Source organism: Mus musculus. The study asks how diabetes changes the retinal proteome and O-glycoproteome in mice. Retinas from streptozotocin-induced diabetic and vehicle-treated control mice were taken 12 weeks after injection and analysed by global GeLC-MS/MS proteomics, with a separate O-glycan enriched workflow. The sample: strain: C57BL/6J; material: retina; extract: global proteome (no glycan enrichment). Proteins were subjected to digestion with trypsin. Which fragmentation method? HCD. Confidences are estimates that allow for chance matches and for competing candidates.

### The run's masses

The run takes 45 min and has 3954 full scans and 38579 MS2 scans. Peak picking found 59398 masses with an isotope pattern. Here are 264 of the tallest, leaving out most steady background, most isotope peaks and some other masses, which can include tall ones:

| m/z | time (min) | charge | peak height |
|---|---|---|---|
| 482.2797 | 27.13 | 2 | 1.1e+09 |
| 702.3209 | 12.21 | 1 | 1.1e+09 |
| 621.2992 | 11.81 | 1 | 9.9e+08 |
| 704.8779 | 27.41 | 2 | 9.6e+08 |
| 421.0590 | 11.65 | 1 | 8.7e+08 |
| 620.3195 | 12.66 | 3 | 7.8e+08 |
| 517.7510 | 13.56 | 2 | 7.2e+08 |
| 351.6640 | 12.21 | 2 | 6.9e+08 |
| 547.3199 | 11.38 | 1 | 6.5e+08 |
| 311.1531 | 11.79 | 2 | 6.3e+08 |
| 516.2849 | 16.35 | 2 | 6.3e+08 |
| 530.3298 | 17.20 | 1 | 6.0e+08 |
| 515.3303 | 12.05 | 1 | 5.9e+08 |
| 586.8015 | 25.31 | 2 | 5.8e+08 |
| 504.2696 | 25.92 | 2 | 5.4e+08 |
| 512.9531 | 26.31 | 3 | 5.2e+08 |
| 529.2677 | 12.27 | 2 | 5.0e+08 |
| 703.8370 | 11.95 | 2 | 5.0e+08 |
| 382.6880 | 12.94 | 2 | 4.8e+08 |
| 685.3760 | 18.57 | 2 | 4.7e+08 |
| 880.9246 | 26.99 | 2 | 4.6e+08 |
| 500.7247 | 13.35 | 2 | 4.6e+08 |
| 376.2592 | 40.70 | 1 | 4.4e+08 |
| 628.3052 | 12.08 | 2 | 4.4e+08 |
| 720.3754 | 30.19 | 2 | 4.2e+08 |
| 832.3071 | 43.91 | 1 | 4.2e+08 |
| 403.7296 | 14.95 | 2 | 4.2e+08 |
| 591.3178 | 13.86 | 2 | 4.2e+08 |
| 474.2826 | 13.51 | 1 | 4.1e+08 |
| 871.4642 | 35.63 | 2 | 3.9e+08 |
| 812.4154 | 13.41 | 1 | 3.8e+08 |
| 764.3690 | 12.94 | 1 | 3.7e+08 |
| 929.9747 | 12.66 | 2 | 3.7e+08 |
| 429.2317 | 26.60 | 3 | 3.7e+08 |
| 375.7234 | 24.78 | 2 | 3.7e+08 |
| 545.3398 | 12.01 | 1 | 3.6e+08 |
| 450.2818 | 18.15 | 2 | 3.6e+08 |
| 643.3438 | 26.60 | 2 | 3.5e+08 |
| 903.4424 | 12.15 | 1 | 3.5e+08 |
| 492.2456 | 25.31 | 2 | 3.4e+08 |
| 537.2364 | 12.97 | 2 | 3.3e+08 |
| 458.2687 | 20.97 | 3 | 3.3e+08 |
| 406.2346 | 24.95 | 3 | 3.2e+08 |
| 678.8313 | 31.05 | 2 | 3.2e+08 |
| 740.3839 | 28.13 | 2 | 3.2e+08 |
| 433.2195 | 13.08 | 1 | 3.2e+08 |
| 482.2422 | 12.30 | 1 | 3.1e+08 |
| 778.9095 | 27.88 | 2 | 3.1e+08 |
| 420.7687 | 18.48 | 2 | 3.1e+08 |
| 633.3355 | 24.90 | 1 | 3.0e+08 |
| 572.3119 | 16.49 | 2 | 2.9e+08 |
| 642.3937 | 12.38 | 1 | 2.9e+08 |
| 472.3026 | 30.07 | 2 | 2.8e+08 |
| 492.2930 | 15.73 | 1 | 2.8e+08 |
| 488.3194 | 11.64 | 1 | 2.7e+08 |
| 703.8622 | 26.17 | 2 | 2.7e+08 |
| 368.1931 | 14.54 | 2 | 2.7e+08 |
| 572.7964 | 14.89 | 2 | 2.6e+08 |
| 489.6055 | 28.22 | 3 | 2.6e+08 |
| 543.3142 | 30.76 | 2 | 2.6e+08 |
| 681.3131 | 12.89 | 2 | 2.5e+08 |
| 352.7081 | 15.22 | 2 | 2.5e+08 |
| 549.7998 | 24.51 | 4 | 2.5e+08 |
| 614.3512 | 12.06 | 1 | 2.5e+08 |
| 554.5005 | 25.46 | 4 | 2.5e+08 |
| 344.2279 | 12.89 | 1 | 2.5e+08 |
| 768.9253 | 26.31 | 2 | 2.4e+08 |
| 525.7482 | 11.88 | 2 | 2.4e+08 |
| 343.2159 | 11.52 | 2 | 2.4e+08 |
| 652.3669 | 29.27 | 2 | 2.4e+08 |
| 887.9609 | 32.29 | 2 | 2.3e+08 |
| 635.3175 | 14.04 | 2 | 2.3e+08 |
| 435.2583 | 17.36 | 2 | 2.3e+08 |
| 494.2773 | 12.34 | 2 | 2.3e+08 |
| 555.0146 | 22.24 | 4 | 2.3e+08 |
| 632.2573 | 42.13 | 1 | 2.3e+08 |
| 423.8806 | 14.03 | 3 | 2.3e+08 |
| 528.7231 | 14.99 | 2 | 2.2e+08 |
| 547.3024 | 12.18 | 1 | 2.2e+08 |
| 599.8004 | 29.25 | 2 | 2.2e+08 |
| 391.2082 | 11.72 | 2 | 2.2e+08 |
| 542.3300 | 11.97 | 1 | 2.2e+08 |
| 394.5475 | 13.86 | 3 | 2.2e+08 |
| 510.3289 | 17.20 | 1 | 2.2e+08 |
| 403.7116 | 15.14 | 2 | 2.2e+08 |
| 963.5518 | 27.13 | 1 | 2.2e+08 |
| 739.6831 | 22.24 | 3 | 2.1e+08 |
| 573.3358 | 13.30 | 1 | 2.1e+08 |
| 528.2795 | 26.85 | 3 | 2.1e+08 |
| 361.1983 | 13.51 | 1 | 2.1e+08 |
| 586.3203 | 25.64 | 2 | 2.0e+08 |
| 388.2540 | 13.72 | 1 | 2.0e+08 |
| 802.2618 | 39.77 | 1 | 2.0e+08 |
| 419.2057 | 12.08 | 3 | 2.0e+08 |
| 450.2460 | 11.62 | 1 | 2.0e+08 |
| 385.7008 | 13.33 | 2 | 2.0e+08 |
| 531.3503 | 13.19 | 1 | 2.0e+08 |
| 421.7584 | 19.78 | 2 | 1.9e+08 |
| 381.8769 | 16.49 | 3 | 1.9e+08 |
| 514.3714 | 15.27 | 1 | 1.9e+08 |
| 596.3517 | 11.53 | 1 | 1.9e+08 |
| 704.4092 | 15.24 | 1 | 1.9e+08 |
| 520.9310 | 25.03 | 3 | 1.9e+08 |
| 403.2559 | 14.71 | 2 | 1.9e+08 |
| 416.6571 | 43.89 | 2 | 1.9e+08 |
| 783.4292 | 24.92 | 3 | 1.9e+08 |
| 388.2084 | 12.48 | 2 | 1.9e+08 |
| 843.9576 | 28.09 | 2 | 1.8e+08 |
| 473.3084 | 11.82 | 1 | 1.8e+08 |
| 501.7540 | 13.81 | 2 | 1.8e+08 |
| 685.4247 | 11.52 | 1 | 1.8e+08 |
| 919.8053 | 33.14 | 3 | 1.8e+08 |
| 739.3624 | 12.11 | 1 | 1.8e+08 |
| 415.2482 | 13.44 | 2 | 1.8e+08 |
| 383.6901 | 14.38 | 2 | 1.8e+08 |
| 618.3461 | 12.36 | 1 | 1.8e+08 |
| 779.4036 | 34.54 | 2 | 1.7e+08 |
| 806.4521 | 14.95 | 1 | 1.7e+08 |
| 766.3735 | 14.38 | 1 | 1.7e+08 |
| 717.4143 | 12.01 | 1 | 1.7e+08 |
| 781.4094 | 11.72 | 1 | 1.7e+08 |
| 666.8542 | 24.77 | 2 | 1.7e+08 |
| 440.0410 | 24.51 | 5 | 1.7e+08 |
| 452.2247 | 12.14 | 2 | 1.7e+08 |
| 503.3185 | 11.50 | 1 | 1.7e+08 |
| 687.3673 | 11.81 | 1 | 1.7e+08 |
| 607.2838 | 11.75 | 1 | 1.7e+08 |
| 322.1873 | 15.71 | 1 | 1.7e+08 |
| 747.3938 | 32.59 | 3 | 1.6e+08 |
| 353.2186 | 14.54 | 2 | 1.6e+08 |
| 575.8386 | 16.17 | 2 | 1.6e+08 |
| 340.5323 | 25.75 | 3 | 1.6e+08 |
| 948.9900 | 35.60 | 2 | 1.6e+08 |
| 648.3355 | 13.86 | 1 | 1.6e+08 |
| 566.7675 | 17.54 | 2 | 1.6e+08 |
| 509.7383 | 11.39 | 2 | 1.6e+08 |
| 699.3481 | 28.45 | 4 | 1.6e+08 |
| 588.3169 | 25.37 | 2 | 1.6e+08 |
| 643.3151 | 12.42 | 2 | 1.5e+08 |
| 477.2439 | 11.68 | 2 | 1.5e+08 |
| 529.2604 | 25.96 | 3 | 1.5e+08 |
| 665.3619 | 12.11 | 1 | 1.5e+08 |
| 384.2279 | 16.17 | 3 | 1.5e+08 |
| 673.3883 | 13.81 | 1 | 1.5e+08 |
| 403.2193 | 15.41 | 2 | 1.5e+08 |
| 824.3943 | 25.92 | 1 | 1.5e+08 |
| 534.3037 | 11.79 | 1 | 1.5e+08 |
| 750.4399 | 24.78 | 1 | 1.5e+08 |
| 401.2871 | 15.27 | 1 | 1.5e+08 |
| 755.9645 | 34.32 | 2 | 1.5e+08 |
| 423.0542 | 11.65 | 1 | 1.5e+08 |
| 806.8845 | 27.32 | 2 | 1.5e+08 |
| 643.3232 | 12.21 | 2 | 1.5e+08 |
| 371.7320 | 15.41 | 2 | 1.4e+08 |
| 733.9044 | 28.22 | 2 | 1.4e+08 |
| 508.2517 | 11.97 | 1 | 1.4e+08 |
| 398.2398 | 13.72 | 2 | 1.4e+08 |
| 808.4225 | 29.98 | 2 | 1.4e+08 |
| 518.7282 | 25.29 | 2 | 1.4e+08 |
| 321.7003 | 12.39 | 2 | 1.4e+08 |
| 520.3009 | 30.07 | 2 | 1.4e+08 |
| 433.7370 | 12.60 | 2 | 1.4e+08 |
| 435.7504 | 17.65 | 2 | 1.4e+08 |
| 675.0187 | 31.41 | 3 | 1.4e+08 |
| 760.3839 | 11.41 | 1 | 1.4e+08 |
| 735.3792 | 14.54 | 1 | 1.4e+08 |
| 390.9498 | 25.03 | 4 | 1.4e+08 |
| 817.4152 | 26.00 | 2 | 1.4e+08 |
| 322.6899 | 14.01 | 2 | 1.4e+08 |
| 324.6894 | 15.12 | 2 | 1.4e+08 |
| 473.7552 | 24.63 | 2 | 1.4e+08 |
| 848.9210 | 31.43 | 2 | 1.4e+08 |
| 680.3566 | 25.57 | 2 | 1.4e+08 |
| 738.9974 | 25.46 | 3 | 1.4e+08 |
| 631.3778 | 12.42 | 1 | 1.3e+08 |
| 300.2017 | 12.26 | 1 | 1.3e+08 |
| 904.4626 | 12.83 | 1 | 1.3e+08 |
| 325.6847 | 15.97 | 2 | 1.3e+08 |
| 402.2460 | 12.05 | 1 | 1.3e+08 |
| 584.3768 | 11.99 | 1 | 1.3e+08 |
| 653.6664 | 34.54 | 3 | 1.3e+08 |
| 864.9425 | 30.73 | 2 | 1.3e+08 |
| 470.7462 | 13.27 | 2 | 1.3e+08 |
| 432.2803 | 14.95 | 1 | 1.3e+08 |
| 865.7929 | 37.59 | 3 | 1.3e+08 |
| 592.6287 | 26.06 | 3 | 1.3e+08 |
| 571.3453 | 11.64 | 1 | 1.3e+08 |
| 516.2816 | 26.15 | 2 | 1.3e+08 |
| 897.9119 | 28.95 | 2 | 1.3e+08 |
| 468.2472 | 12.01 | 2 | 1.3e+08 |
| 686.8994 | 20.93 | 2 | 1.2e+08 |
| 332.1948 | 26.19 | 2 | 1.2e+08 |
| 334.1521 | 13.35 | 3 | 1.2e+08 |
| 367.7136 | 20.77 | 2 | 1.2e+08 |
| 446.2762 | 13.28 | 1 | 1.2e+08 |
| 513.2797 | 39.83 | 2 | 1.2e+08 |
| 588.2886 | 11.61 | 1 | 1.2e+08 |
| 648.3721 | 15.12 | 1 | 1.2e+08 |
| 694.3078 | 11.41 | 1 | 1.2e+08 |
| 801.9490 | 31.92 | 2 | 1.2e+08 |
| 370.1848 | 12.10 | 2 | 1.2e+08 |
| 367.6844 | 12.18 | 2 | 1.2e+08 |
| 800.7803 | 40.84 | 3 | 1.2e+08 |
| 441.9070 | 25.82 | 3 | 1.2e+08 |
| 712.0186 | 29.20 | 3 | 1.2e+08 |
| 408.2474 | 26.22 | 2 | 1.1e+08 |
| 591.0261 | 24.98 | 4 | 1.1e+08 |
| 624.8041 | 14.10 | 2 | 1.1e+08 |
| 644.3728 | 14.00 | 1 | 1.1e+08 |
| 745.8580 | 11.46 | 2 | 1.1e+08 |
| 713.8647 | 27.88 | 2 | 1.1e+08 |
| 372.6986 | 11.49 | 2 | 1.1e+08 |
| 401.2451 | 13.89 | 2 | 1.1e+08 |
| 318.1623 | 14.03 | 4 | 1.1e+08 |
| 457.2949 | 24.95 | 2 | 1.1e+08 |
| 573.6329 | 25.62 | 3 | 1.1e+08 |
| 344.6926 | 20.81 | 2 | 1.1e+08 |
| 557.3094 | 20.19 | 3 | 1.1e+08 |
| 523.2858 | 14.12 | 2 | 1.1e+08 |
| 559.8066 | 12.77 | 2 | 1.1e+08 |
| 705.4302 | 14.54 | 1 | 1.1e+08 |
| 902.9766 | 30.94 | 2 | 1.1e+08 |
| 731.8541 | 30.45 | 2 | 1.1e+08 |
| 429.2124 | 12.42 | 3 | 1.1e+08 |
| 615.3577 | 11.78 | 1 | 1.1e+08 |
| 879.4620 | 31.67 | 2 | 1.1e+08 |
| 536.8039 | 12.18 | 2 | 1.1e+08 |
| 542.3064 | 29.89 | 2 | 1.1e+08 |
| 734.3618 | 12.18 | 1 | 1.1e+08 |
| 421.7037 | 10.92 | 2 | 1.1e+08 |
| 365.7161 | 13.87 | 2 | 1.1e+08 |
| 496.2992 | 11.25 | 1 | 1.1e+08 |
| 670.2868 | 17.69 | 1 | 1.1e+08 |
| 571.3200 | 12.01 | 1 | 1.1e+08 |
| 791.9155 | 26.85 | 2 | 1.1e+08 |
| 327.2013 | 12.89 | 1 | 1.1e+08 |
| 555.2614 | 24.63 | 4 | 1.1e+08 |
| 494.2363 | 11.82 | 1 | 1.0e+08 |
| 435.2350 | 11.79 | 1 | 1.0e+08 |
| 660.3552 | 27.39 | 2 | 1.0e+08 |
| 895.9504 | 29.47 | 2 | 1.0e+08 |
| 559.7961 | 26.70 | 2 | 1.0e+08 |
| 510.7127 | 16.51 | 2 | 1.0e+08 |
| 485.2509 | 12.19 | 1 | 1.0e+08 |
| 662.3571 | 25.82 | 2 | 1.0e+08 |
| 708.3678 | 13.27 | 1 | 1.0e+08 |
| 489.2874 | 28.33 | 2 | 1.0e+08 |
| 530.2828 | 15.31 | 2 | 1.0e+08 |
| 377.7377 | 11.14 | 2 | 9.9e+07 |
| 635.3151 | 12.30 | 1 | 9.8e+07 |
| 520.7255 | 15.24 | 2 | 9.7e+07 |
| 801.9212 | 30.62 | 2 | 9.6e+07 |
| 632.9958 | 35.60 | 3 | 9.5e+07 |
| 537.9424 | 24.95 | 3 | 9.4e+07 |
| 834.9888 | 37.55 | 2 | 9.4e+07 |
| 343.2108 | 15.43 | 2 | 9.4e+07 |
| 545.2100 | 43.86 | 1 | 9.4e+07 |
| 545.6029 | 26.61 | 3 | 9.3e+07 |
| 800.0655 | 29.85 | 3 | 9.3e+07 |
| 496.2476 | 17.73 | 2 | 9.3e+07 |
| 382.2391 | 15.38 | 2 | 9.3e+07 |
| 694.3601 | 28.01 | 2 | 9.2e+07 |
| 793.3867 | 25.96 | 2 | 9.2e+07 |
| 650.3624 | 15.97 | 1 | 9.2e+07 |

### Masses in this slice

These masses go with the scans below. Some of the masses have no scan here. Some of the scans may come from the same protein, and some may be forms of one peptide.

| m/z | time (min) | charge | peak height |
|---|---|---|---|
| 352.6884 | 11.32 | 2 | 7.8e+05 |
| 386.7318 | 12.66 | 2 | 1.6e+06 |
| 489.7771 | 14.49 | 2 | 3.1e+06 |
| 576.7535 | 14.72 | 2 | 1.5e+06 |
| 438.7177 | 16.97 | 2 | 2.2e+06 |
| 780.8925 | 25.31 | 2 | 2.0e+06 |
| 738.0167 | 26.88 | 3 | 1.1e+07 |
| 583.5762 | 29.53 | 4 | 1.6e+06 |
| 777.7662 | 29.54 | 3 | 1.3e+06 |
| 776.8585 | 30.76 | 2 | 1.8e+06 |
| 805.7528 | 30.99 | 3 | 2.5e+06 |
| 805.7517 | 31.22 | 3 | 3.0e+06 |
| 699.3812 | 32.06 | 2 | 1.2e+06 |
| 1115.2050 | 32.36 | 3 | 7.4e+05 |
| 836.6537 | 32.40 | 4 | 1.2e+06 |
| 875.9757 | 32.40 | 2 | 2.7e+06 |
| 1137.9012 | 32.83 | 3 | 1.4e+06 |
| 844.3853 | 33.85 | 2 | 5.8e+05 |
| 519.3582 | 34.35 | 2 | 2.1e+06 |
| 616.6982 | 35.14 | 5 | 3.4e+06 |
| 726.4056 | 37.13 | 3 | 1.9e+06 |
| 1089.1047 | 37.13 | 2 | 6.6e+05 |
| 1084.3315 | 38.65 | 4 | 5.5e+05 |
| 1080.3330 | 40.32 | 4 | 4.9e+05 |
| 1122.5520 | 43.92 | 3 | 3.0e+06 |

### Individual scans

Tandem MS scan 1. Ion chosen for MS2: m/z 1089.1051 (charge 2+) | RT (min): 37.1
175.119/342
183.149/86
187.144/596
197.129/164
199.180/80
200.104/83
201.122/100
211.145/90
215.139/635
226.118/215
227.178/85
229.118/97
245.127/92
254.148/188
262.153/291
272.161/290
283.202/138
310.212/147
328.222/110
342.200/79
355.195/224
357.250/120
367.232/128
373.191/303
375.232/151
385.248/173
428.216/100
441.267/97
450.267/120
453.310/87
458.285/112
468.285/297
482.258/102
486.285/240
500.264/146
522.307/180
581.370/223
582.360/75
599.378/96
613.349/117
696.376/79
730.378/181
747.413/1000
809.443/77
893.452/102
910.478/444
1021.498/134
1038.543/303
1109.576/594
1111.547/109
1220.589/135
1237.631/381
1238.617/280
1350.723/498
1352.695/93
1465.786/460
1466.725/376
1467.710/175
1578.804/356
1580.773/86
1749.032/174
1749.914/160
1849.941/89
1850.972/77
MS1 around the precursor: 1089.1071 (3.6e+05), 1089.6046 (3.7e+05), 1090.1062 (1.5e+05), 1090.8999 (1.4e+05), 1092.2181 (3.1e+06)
First choice: TLLTGLLDLQAQYPQFISR
Match probability: 0.95
Source protein: 4-aminobutyrate aminotransferase, mitochondrial (Abat, P61922)
Interpreted peaks: 175.119 y1, 262.153 y2, 375.232 y3, 522.307 y4, 747.413 y6, 910.478 y7, 1038.543 y8, 1109.576 y9, 1237.631 y10, 1350.723 y11, 1578.804 y13, 215.139 b2, 328.222 b3, 486.285 b5, 599.378 b6, 245.127 y2-NH3, 730.378 y6-NH3, 893.452 y7-NH3, 1021.498 y8-NH3, 1220.589 y10-NH3, 197.129 b2-H2O, 310.212 b3-H2O, 468.285 b5-H2O, 581.370 b6-H2O, 187.144 a2, 200.104 internal-QA, 201.122 internal-IS, 226.118 internal-PQ, 229.118 internal-LD, 254.148 internal-LTG-H2O, 272.161 internal-LTG, 342.200 internal-LLD, 428.216 internal-DLQA

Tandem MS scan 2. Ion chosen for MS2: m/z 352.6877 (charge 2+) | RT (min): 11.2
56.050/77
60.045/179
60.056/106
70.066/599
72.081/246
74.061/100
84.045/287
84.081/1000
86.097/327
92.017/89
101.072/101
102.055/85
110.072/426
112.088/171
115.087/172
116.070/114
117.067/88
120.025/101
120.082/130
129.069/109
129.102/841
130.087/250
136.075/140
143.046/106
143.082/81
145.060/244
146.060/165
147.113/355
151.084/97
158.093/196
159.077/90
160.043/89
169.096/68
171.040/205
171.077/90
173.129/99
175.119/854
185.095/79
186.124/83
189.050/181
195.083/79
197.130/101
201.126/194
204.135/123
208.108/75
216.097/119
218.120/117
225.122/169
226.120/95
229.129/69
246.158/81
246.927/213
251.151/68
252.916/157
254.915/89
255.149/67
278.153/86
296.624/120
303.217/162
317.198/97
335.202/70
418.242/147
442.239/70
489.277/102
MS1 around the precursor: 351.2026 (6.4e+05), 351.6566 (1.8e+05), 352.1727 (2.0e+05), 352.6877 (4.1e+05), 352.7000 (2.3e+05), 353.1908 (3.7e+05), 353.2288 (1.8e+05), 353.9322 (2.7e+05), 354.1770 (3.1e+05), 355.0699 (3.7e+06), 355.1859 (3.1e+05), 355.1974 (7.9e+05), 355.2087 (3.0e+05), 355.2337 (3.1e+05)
First choice: SGAATAAR
Match probability: 0.99
Source protein: Heparin binding growth factor (Hdgf, A0AA74KSY4)
Interpreted peaks: 175.119 y1, 246.158 y2, 317.198 y3, 418.242 y4, 489.277 y5, 145.060 b2, 216.097 b3, 158.093 y1-NH3, 229.129 y2-NH3, 60.045 a1, 117.067 a2, 74.061 immonium T, 112.088 immonium R-NH3

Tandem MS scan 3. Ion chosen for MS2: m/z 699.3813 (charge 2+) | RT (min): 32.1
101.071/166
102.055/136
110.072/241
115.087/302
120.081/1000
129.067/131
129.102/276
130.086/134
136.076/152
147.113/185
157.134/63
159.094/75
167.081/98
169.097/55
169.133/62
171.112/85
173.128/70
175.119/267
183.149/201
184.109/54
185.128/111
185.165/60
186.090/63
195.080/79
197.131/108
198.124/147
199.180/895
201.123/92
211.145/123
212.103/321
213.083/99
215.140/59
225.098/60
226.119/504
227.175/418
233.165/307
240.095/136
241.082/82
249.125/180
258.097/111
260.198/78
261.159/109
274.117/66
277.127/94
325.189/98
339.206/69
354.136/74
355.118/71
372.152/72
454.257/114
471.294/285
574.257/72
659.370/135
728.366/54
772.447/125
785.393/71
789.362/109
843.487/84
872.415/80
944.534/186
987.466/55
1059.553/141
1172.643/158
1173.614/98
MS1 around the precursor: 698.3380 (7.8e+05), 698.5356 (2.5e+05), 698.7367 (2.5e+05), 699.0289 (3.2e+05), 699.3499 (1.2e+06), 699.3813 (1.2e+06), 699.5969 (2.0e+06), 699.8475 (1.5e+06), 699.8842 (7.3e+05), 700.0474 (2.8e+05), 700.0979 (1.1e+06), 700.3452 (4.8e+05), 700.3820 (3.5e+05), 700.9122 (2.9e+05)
First choice: PQLDTAIGQWLR
Match probability: 0.99
Source protein: Glucose 1,6-bisphosphate synthase (Pgm2l1, Q8CAA7)
Interpreted peaks: 175.119 y1, 659.370 y5, 772.447 y6, 843.487 y7, 944.534 y8, 1059.553 y9, 1172.643 y10, 226.119 b2, 339.206 b3, 198.124 a2, 101.071 immonium Q, 159.094 immonium W

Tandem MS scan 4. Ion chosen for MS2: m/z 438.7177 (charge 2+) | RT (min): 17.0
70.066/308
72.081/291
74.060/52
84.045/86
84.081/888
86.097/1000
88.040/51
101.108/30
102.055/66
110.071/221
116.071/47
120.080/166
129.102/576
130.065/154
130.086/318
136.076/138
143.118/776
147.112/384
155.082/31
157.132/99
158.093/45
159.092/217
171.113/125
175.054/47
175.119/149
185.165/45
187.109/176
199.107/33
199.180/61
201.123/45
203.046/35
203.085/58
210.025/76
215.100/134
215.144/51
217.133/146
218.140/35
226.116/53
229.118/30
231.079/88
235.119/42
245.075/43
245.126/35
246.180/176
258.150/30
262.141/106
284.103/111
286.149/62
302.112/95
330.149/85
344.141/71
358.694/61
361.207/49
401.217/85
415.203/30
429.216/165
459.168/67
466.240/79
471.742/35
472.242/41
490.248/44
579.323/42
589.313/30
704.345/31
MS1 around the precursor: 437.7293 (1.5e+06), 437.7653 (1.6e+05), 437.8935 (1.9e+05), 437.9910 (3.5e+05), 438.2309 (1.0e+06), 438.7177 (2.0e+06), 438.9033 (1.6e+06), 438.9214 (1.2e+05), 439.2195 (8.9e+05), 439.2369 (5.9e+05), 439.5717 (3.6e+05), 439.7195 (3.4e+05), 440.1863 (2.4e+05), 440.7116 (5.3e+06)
First choice: M[Oxidation]T[Dehydrated]VVWDK
Match probability: 0.75
Other possibilities: M[Oxidation]TVVWD[Dehydrated]K - 0.10; anything else - 0.15
These differ only in where the modification sits.
Source protein: Dihydropyrimidinase-related protein 1 (Crmp1, P97427)
Interpreted peaks, assuming the first: 147.112 y1, 262.141 y2, 231.079 b2, 330.149 b3, 429.216 b4, 129.102 y1-H2O, 130.086 y1-NH3, 203.085 a2, 72.081 immonium V, 84.081 immonium K-NH3, 88.040 immonium D, 101.108 immonium K, 159.092 immonium W

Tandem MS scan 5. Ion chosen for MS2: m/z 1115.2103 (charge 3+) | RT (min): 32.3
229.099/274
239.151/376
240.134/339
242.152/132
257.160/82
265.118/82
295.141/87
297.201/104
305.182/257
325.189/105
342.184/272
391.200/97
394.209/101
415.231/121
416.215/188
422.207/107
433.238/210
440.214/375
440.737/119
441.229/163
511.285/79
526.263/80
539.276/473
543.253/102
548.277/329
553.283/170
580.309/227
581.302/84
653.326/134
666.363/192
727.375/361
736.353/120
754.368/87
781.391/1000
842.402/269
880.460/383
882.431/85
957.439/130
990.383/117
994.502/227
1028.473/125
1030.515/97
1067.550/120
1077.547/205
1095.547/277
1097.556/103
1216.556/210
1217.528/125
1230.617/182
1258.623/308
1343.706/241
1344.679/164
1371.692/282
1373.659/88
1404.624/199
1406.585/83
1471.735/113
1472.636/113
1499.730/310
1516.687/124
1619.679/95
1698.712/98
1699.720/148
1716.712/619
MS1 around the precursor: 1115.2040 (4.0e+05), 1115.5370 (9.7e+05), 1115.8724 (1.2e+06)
First choice: no confident match

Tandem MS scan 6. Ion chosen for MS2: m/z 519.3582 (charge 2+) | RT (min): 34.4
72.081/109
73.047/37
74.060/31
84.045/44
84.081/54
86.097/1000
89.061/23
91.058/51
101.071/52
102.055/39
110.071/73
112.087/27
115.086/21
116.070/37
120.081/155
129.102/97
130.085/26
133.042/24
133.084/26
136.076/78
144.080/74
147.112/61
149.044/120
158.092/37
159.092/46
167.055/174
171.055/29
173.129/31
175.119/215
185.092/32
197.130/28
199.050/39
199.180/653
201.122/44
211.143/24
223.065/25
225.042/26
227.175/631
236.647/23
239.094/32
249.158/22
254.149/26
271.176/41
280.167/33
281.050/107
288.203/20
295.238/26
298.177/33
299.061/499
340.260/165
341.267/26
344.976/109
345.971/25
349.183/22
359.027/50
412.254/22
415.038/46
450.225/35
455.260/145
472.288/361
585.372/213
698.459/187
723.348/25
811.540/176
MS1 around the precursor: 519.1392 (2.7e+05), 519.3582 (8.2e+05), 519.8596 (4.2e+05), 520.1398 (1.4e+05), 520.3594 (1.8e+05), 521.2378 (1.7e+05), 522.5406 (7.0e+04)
First choice: LLLLLPSLR
Match probability: 0.99
Source protein: Photoreceptor-specific nuclear receptor (Nr2e3, Q9QXZ7)
Interpreted peaks: 175.119 y1, 288.203 y2, 472.288 y4, 236.647 y4++, 585.372 y5, 698.459 y6, 811.540 y7, 227.175 b2, 340.260 b3, 158.092 y1-NH3, 271.176 y2-NH3, 455.260 y4-NH3, 199.180 a2, 173.129 internal-SL-CO, 185.092 internal-PS, 201.122 internal-SL, 211.143 internal-LP, 280.167 internal-LPS-H2O, 298.177 internal-LPS, 86.097 immonium L/I, 112.087 immonium R-NH3

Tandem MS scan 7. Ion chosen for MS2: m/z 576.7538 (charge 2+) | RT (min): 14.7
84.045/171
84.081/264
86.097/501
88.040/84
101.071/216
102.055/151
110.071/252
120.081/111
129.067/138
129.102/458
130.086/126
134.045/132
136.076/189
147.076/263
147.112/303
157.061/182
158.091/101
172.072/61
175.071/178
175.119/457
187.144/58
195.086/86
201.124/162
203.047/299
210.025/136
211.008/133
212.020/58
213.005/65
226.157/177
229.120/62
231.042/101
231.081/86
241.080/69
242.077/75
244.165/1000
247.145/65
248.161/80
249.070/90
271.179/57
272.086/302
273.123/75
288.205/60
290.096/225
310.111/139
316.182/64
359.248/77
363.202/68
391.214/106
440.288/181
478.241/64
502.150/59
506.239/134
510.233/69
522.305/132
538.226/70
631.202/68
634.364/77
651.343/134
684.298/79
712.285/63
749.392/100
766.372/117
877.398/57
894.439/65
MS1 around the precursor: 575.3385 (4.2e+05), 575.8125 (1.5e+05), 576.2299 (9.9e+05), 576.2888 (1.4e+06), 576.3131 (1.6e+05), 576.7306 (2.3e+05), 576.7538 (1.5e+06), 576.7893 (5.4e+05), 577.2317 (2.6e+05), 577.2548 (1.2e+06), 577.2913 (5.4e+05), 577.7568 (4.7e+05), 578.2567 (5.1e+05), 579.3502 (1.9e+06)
First choice: M[Oxidation]E[Dehydrated]QDEYALR
Match probability: 0.90
Source protein: Trifunctional enzyme subunit beta, mitochondrial (Hadhb, Q99JY0)
Interpreted peaks: 175.119 y1, 288.205 y2, 522.305 y4, 651.343 y5, 766.372 y6, 894.439 y7, 631.202 b5, 158.091 y1-NH3, 271.179 y2-NH3, 877.398 y7-NH3, 231.081 a2, 84.045 immonium E-H2O, 86.097 immonium L/I, 88.040 immonium D, 101.071 immonium Q, 102.055 immonium E, 136.076 immonium Y

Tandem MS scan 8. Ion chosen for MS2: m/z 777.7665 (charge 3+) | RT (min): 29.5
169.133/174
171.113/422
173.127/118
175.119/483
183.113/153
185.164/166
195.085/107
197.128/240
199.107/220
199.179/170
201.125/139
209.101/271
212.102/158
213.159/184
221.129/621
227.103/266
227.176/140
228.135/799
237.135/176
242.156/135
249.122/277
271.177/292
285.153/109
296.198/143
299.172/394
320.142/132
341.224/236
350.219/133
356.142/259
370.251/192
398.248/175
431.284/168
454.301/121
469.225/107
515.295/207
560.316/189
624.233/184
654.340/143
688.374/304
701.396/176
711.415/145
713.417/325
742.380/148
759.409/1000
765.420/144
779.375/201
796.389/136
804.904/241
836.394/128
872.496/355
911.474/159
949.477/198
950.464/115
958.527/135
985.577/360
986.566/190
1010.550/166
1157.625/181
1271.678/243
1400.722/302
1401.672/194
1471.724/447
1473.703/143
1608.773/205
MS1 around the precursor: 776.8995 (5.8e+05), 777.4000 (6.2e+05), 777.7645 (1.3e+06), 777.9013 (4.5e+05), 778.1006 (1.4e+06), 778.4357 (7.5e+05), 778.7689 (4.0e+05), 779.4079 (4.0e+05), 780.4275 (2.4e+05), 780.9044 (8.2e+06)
First choice: GLGAVILVHAENGDLIAQEQKR
Match probability: 0.99
Source protein: Dihydropyrimidinase-related protein 1 (Crmp1, P97427)
Interpreted peaks: 175.119 y1, 560.316 y4, 688.374 y5, 759.409 y6, 872.496 y7, 985.577 y8, 1157.625 y10, 1271.678 y11, 1400.722 y12, 804.904 y14++, 171.113 b2, 228.135 b3, 299.172 b4, 742.380 y6-NH3, 796.389 y14-NH3++, 958.527 y17-H2O++, 271.177 a4, 185.164 internal-VI-CO, 199.179 internal-IL-CO, 209.101 internal-HA, 213.159 internal-VI, 227.176 internal-IL, 237.135 internal-VH, 350.219 internal-LVH

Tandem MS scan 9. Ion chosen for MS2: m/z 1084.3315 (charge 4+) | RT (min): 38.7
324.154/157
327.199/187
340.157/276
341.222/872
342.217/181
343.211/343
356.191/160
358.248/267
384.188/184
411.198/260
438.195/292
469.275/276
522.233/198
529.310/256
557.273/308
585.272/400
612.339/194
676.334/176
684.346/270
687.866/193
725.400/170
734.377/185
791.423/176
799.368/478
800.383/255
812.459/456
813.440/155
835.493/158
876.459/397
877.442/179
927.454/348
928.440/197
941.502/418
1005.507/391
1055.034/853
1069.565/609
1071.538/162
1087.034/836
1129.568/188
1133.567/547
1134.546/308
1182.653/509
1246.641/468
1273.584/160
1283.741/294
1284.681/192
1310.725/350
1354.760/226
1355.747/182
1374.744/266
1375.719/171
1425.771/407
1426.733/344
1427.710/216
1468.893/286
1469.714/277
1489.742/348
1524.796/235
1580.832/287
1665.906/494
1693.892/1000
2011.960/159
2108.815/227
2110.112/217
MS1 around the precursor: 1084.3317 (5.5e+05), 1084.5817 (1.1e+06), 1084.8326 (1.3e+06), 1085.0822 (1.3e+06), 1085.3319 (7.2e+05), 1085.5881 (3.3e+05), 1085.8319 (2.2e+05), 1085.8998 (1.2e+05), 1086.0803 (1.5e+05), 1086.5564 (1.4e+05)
First choice: LVQQPQNASTFINRPALGILPPENFVDKLQESLM[Oxidation]SVAPR
Match probability: 0.90
Source protein: 4-aminobutyrate aminotransferase, mitochondrial (Abat, P61922)
Interpreted peaks: 343.211 y3, 529.310 y5, 676.334 y6, 876.459 y8, 1005.507 y9, 1133.567 y10, 1246.641 y11, 1374.744 y12, 687.866 y12++, 1489.742 y13, 1087.034 y19++, 341.222 b3, 469.275 b4, 1182.653 b32+++, 812.459 y8-CH4SO, 941.502 y9-CH4SO, 1069.565 y10-CH4SO, 1425.771 y13-CH4SO, 1580.832 b14-NH3, 324.154 internal-PPE, 356.191 internal-VQQ, 411.198 internal-PQNA, 438.195 internal-PPEN

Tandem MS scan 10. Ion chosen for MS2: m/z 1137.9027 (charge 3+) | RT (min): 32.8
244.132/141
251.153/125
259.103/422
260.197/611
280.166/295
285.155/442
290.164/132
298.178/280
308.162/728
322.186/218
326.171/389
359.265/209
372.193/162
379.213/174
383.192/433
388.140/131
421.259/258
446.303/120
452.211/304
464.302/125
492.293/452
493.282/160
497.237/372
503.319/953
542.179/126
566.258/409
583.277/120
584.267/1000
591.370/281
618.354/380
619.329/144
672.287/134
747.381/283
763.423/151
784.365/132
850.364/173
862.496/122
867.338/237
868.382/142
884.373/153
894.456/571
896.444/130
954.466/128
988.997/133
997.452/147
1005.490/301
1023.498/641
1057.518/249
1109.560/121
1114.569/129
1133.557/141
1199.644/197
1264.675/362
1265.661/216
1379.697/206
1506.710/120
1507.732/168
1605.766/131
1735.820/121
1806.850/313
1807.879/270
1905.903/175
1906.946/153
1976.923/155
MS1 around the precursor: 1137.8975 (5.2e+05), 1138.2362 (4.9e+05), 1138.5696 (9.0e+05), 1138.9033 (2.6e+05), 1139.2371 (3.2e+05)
First choice: [Gln->pyro-Glu]-QTIGNSC[Carbamidomethyl]GTIGLIHAVANNQDKLEFEDGSVLK
Match probability: 0.99
Source protein: Ubiquitin carboxyl-terminal hydrolase isozyme L1 (Uchl1, Q9R0P9)
Interpreted peaks: 260.197 y2, 359.265 y3, 446.303 y4, 503.319 y5, 747.381 y7, 894.456 y8, 1023.498 y9, 1264.675 y11, 1379.697 y12, 988.997 y18++, 1057.518 y19++, 326.171 b3, 383.192 b4, 497.237 b5, 584.267 b6, 1005.490 y9-H2O, 308.162 b3-H2O, 566.258 b6-H2O, 997.452 b10-H2O, 298.178 a3, 259.103 internal-GNS, 285.155 internal-IGN, 322.186 internal-IHA

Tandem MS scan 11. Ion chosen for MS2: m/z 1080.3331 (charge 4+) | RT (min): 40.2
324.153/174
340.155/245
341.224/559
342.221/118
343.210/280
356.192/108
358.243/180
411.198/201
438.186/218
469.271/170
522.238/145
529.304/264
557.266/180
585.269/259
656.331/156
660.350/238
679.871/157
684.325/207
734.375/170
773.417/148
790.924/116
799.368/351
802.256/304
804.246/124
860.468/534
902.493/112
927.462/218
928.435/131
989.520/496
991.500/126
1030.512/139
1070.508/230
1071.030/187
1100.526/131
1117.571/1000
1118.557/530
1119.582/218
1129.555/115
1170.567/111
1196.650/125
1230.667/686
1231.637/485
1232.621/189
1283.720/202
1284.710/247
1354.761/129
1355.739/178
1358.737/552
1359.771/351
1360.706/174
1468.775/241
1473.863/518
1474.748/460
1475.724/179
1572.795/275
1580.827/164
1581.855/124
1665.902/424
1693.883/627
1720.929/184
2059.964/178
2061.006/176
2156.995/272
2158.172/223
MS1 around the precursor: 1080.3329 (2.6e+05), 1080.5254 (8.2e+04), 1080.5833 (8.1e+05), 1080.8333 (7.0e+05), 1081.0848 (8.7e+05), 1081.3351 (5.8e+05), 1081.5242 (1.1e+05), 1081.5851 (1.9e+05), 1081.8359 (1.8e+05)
Against scan 9, the neutral mass is about 15.99 Da lighter. Shared peaks include that scan's b3, b4, y3 and y5. Shifted by that mass: that scan's y6 to 660.350, y8 to 860.468, y9 to 989.520, y10 to 1117.571, y11 to 1230.667.
First choice: LVQQPQNASTFINRPALGILPPENFVDKLQESLMSVAPR
Match probability: 0.90
Source protein: 4-aminobutyrate aminotransferase, mitochondrial (Abat, P61922)
Interpreted peaks: 343.210 y3, 529.304 y5, 660.350 y6, 860.468 y8, 989.520 y9, 1117.571 y10, 1230.667 y11, 1358.737 y12, 679.871 y12++, 1030.512 y18++, 341.224 b3, 469.271 b4, 1100.526 y10-NH3, 1580.827 b14-NH3, 790.924 b14-NH3++, 1720.929 b31-H2O++, 324.153 internal-PPE, 356.192 internal-VQQ, 411.198 internal-PQNA, 585.269 internal-PPENF

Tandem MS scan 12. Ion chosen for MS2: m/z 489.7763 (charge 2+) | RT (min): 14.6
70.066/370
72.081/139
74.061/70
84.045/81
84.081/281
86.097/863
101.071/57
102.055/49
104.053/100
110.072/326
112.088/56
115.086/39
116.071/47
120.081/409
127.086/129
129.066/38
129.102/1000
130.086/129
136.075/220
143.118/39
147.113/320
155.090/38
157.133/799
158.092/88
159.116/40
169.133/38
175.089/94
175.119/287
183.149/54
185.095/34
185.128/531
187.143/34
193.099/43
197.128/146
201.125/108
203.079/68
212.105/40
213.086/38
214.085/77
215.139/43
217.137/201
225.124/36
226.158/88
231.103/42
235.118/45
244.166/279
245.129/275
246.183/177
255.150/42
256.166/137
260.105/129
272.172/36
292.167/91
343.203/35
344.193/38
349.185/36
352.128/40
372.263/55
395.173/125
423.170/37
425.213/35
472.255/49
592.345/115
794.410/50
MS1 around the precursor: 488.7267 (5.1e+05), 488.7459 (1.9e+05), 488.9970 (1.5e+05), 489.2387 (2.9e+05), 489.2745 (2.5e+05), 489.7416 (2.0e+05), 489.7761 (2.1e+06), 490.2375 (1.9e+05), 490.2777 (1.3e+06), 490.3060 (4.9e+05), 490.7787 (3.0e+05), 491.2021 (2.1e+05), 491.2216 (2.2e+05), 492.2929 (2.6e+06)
First choice: ALAMGYKPK
Match probability: 0.99
Source protein: Trifunctional enzyme subunit beta, mitochondrial (Hadhb, Q99JY0)
Interpreted peaks: 147.113 y1, 244.166 y2, 372.263 y3, 592.345 y5, 185.128 b2, 256.166 b3, 129.102 y1-H2O, 130.086 y1-NH3, 157.133 a2, 260.105 internal-AMG, 292.167 internal-YK, 349.185 internal-GYK, 423.170 internal-AMGY, 70.066 immonium P, 84.081 immonium K-NH3, 86.097 immonium L/I, 104.053 immonium M, 136.075 immonium Y

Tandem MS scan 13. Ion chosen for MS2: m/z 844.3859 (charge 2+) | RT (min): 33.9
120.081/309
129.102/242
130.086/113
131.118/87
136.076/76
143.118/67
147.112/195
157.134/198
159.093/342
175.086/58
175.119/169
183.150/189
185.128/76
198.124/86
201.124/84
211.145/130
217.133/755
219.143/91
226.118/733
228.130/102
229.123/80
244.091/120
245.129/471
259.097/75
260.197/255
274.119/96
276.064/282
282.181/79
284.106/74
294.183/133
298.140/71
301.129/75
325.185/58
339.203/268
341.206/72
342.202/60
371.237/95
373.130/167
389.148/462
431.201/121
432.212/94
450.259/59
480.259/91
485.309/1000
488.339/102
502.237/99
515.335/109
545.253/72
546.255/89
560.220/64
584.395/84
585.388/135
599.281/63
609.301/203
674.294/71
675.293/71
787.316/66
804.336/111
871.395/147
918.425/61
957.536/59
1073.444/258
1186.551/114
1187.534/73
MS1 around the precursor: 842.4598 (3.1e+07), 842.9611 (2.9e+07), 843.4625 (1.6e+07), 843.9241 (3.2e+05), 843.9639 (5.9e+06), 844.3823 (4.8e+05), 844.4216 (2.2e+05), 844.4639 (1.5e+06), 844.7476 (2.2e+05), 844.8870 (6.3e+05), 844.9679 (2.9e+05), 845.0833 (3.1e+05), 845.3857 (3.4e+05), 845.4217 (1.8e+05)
First choice: IC[Carbamidomethyl]DLLSDFDEFSAR
Match probability: 0.99
Source protein: Adenylosuccinate synthetase isozyme 1 (Adss1, P28650)
Interpreted peaks: 175.119 y1, 480.259 y4, 609.301 y5, 871.395 y7, 1073.444 y9, 1186.551 y10, 274.119 b2, 389.148 b3, 502.237 b4, 120.081 immonium F

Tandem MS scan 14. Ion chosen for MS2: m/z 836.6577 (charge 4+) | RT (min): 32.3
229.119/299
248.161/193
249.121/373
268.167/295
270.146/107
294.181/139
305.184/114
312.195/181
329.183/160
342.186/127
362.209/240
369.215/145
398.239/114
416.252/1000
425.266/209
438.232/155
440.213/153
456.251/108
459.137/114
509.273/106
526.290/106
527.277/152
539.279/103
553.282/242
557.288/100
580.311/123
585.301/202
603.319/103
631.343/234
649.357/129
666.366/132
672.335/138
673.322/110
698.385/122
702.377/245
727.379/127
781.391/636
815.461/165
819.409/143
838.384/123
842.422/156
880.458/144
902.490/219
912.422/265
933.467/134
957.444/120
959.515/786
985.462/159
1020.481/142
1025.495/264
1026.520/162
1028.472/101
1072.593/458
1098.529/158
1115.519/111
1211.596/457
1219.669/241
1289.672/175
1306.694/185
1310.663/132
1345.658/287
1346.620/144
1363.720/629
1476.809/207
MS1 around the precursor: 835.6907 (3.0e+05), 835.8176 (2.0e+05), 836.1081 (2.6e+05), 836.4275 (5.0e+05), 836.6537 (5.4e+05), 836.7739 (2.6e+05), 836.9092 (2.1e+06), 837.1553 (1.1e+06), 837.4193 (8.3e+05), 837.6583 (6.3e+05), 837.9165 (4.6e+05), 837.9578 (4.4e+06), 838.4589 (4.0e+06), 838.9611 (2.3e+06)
First choice: unidentified

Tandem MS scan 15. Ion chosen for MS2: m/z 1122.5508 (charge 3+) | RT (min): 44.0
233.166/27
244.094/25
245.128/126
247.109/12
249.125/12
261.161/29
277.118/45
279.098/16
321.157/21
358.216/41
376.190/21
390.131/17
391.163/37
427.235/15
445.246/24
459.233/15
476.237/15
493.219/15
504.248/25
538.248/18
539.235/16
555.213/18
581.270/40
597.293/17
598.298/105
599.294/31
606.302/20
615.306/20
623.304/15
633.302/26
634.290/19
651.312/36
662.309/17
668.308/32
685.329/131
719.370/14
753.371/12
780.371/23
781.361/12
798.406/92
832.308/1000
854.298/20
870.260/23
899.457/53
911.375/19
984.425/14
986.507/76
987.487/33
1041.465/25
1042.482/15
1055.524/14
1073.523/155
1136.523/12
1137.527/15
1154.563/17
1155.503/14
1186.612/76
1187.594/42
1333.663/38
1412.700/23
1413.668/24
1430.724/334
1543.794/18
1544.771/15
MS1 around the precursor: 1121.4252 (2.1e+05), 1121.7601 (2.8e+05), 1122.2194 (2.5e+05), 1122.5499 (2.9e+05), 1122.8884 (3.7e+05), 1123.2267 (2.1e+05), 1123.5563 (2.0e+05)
First choice: unidentified

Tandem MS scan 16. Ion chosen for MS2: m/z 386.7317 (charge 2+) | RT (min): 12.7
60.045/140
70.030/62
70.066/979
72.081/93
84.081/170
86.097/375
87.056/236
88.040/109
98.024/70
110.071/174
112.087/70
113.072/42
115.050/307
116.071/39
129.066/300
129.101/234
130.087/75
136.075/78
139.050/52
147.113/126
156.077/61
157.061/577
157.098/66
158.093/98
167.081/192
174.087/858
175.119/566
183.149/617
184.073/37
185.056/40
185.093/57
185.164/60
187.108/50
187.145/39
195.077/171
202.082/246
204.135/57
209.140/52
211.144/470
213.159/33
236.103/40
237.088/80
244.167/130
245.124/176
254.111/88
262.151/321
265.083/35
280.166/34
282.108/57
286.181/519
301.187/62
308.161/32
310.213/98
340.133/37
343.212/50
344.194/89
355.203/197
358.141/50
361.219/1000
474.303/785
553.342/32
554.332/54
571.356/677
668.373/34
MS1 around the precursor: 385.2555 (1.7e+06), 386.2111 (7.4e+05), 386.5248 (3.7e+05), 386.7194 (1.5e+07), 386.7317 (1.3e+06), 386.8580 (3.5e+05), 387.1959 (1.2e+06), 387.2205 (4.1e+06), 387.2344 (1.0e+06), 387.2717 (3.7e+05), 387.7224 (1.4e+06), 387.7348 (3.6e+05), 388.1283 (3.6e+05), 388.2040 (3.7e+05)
First choice: unassigned

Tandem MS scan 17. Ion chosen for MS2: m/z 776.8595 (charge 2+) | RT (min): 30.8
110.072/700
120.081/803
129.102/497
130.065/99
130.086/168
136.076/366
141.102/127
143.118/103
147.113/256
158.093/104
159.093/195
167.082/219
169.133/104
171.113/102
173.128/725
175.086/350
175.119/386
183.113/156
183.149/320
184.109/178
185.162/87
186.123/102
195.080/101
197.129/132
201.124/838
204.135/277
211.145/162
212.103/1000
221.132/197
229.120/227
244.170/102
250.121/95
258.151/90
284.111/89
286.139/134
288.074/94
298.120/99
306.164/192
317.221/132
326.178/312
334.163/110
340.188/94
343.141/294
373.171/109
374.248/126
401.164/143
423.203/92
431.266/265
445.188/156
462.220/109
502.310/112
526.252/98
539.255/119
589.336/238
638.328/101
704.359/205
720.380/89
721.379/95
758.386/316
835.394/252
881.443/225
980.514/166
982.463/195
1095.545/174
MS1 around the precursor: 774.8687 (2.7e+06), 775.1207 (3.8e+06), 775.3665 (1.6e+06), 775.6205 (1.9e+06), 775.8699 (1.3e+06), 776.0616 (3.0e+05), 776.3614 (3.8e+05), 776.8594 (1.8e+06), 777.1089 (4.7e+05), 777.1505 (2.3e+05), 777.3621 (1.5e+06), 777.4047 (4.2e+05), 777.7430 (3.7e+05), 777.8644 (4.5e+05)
First choice: DIPNMFMDSAGGLGK
Match probability: 0.99
Source protein: Erlin-2 (Erlin2, Q8BFZ9)
Interpreted peaks: 147.113 y1, 204.135 y2, 317.221 y3, 431.266 y5, 589.336 y7, 704.359 y8, 835.394 y9, 982.463 y10, 229.120 b2, 129.102 y1-H2O, 130.086 y1-NH3, 186.123 y2-H2O, 201.124 a2, 120.081 immonium F

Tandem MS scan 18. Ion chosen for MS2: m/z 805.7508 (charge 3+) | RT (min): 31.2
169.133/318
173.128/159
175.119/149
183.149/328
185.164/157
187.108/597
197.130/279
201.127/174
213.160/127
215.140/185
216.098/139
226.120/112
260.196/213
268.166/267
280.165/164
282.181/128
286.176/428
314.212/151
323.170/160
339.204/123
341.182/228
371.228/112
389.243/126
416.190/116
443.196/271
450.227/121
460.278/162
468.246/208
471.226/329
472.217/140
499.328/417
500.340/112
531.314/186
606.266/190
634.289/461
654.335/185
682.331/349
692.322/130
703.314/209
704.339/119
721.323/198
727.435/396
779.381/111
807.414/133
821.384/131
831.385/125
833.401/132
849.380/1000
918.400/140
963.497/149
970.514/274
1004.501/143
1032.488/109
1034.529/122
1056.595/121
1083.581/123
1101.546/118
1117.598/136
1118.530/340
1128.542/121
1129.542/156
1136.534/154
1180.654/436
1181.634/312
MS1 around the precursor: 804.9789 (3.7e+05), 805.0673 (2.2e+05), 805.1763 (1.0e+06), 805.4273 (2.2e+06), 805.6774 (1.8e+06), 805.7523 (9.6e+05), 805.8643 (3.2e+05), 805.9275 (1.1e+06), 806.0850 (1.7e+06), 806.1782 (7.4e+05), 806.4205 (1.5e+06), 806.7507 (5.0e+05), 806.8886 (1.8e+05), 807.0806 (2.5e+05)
First choice: M[Oxidation]LD[Dehydrated]LYSQISSVPIGYNHPALAK
Match probability: 0.35
Other possibilities: anything else - 0.65
Source protein: 4-aminobutyrate aminotransferase, mitochondrial (Abat, P61922), if the peptide is right
Interpreted peaks: 499.328 y5, 970.514 y9, 1083.581 y10, 1180.654 y11, 471.226 b4, 634.289 b5, 721.323 b6, 849.380 b7, 1136.534 b10, 201.127 y2-NH3, 314.212 y3-NH3, 197.130 b2-CH4SO, 703.314 b6-H2O, 831.385 b7-H2O, 1032.488 b9-NH3, 1118.530 b10-H2O, 821.384 a7, 268.166 internal-PIG, 282.181 internal-PAL, 682.331 internal-PIGYNH

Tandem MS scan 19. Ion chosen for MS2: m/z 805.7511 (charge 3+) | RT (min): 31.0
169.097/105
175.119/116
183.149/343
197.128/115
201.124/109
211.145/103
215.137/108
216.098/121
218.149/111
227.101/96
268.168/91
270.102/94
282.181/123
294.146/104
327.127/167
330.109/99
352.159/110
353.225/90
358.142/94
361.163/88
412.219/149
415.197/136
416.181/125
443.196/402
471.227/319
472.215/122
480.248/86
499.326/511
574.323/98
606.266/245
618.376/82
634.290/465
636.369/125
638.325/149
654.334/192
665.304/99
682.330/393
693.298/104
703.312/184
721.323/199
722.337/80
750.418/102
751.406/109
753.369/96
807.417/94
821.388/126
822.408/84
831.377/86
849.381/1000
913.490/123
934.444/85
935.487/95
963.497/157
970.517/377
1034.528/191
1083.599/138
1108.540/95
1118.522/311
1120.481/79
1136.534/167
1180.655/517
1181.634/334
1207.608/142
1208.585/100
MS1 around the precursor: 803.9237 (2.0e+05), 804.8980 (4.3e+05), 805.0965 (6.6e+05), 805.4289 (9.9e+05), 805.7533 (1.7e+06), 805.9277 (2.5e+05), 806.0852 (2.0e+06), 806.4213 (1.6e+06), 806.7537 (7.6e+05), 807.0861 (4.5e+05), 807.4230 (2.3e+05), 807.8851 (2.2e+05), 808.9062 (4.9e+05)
First choice: M[Oxidation]LD[Dehydrated]LYSQISSVPIGYNHPALAK
Match probability: 0.85
Other possibilities: anything else - 0.15
Source protein: 4-aminobutyrate aminotransferase, mitochondrial (Abat, P61922)
Interpreted peaks: 218.149 y2, 499.326 y5, 750.418 y7, 913.490 y8, 970.517 y9, 1083.599 y10, 1180.655 y11, 358.142 b3, 471.227 b4, 634.290 b5, 721.323 b6, 849.381 b7, 1136.534 b10, 201.124 y2-NH3, 197.128 b2-CH4SO, 294.146 b3-CH4SO, 703.312 b6-H2O, 831.377 b7-H2O, 1118.522 b10-H2O, 821.388 a7, 1108.540 a10, 169.097 internal-PA, 183.149 internal-PI-CO, 211.145 internal-PI, 216.098 internal-SQ, 268.168 internal-PIG, 282.181 internal-PAL, 682.330 internal-PIGYNH

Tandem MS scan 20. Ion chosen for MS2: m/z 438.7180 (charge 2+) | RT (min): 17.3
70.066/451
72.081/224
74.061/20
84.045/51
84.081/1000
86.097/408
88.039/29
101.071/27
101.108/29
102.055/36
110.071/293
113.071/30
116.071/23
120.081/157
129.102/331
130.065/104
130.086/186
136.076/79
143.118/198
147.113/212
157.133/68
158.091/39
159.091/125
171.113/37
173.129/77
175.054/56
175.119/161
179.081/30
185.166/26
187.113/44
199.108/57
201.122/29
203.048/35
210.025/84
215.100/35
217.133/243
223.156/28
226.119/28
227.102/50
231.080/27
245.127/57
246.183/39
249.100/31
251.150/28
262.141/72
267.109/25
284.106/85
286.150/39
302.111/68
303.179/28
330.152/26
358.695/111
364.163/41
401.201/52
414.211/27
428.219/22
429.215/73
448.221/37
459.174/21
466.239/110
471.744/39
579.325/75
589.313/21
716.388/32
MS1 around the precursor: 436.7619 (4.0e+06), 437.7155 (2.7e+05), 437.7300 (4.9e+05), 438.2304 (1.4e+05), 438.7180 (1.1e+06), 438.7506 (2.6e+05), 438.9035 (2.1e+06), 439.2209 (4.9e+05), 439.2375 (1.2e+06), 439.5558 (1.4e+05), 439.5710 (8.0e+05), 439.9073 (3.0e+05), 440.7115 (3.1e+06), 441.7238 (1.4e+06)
First choice: M[Oxidation]T[Dehydrated]VVWDK
Match probability: 0.55
Other possibilities: anything else - 0.45
Source protein: Dihydropyrimidinase-related protein 1 (Crmp1, P97427), if the peptide is right
Interpreted peaks: 147.113 y1, 262.141 y2, 448.221 y3, 231.080 b2, 330.152 b3, 429.215 b4, 129.102 y1-H2O, 130.086 y1-NH3, 72.081 immonium V, 84.081 immonium K-NH3, 88.039 immonium D, 101.108 immonium K, 159.091 immonium W

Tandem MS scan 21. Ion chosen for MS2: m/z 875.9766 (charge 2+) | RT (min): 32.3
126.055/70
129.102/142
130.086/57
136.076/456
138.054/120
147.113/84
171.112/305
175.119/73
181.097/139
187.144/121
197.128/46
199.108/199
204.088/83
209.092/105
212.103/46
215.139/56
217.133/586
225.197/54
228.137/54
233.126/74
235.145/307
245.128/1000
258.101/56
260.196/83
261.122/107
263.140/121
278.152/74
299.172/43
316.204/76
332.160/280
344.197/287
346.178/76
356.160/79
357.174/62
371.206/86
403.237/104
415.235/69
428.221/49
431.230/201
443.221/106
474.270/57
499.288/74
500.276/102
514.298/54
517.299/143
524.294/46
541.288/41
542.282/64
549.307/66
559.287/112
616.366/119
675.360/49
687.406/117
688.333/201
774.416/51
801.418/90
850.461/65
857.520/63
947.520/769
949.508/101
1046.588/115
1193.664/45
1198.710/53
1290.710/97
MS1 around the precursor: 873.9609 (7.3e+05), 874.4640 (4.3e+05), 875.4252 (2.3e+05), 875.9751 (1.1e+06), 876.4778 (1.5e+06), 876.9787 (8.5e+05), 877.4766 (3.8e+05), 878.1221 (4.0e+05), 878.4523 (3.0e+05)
First choice: YVPTPFVPYAVQELK
Match probability: 0.99
Source protein: Glucose 1,6-bisphosphate synthase (Pgm2l1, Q8CAA7)
Interpreted peaks: 147.113 y1, 260.196 y2, 517.299 y4, 616.366 y5, 687.406 y6, 850.461 y7, 947.520 y8, 474.270 y8++, 1046.588 y9, 1193.664 y10, 1290.710 y11, 263.140 b2, 129.102 y1-H2O, 130.086 y1-NH3, 499.288 y4-H2O, 500.276 y4-NH3, 245.128 b2-H2O, 235.145 a2, 171.112 internal-AV, 181.097 internal-PT-H2O, 197.128 internal-VP, 199.108 internal-PT, 261.122 internal-PY, 299.172 internal-AVQ, 332.160 internal-PYA, 344.197 internal-PFV, 346.178 internal-TPF, 431.230 internal-VPYA, 559.287 internal-PYAVQ, 688.333 internal-PYAVQE, 136.076 immonium Y

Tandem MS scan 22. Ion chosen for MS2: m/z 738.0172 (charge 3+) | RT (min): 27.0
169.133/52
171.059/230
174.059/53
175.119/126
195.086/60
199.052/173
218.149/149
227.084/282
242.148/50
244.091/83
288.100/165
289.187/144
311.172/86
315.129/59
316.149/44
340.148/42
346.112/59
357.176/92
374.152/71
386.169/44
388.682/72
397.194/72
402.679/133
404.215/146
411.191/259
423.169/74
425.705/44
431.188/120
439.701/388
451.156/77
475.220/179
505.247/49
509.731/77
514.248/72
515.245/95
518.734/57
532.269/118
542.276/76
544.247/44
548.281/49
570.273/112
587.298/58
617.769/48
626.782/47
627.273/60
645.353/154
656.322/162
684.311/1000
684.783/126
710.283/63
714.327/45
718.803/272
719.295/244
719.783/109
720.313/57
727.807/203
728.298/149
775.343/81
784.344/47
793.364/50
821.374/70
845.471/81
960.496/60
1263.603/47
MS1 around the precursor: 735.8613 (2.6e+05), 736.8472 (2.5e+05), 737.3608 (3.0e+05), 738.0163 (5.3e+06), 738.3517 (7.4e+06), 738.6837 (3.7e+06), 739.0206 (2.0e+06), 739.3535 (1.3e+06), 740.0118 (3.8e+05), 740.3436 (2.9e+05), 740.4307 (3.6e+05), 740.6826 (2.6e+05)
First choice: none found

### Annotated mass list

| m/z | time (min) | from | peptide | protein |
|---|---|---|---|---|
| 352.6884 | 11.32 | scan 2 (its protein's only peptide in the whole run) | SGAATAAR | Hdgf (rests on one peptide) |
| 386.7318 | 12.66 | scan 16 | not assigned | - |
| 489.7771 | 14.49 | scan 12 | ALAMGYKPK | Hadhb |
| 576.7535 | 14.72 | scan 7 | M[Oxidation]E[Dehydrated]QDEYALR | Hadhb |
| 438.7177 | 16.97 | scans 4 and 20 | M[Oxidation]T[Dehydrated]VVWDK (site uncertain) | Crmp1 |
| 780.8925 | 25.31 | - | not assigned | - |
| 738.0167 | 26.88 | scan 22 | not assigned | - |
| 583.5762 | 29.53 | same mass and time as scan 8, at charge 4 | GLGAVILVHAENGDLIAQEQKR | Crmp1 |
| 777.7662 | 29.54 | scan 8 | GLGAVILVHAENGDLIAQEQKR | Crmp1 |
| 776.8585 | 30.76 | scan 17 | DIPNMFMDSAGGLGK | Erlin2 |
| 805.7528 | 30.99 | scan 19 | M[Oxidation]LD[Dehydrated]LYSQISSVPIGYNHPALAK | Abat |
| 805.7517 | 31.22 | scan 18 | M[Oxidation]LD[Dehydrated]LYSQISSVPIGYNHPALAK (only a guess) | Abat, if the peptide is right |
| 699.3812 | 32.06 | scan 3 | PQLDTAIGQWLR | Pgm2l1 |
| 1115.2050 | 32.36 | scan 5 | not assigned | - |
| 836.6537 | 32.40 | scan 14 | not assigned | - |
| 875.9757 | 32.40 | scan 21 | YVPTPFVPYAVQELK | Pgm2l1 |
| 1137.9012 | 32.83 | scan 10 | [Gln->pyro-Glu]-QTIGNSC[Carbamidomethyl]GTIGLIHAVANNQDKLEFEDGSVLK | Uchl1 |
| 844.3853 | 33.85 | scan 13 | IC[Carbamidomethyl]DLLSDFDEFSAR | Adss1 |
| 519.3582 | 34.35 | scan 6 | LLLLLPSLR | Nr2e3 |
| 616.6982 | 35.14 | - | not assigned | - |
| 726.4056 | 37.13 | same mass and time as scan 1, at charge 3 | TLLTGLLDLQAQYPQFISR | Abat |
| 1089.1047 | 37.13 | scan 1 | TLLTGLLDLQAQYPQFISR | Abat |
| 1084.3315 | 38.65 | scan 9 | LVQQPQNASTFINRPALGILPPENFVDKLQESLM[Oxidation]SVAPR | Abat |
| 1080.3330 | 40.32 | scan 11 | LVQQPQNASTFINRPALGILPPENFVDKLQESLMSVAPR | Abat |
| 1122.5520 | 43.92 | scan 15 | not assigned | - |

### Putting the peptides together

- Scans 1, 9, 11 and 19: 3 peptides of 4-aminobutyrate aminotransferase, mitochondrial (Abat, P61922). These scans cover residues 93-153 and 414-432 of its 500 residues. Scan 18 may belong here too.
- Scans 3 and 21: 2 peptides of Glucose 1,6-bisphosphate synthase (Pgm2l1, Q8CAA7). These scans cover residues 23-34 and 151-165 of its 621 residues.
- Scans 4 and 8: 2 peptides of Dihydropyrimidinase-related protein 1 (Crmp1, P97427). These scans cover residues 190-211 and 362-368 of its 572 residues. Scan 20 may belong here too.
- Scans 7 and 12: 2 peptides of Trifunctional enzyme subunit beta, mitochondrial (Hadhb, Q99JY0). These scans cover residues 240-248 and 327-335 of its 475 residues.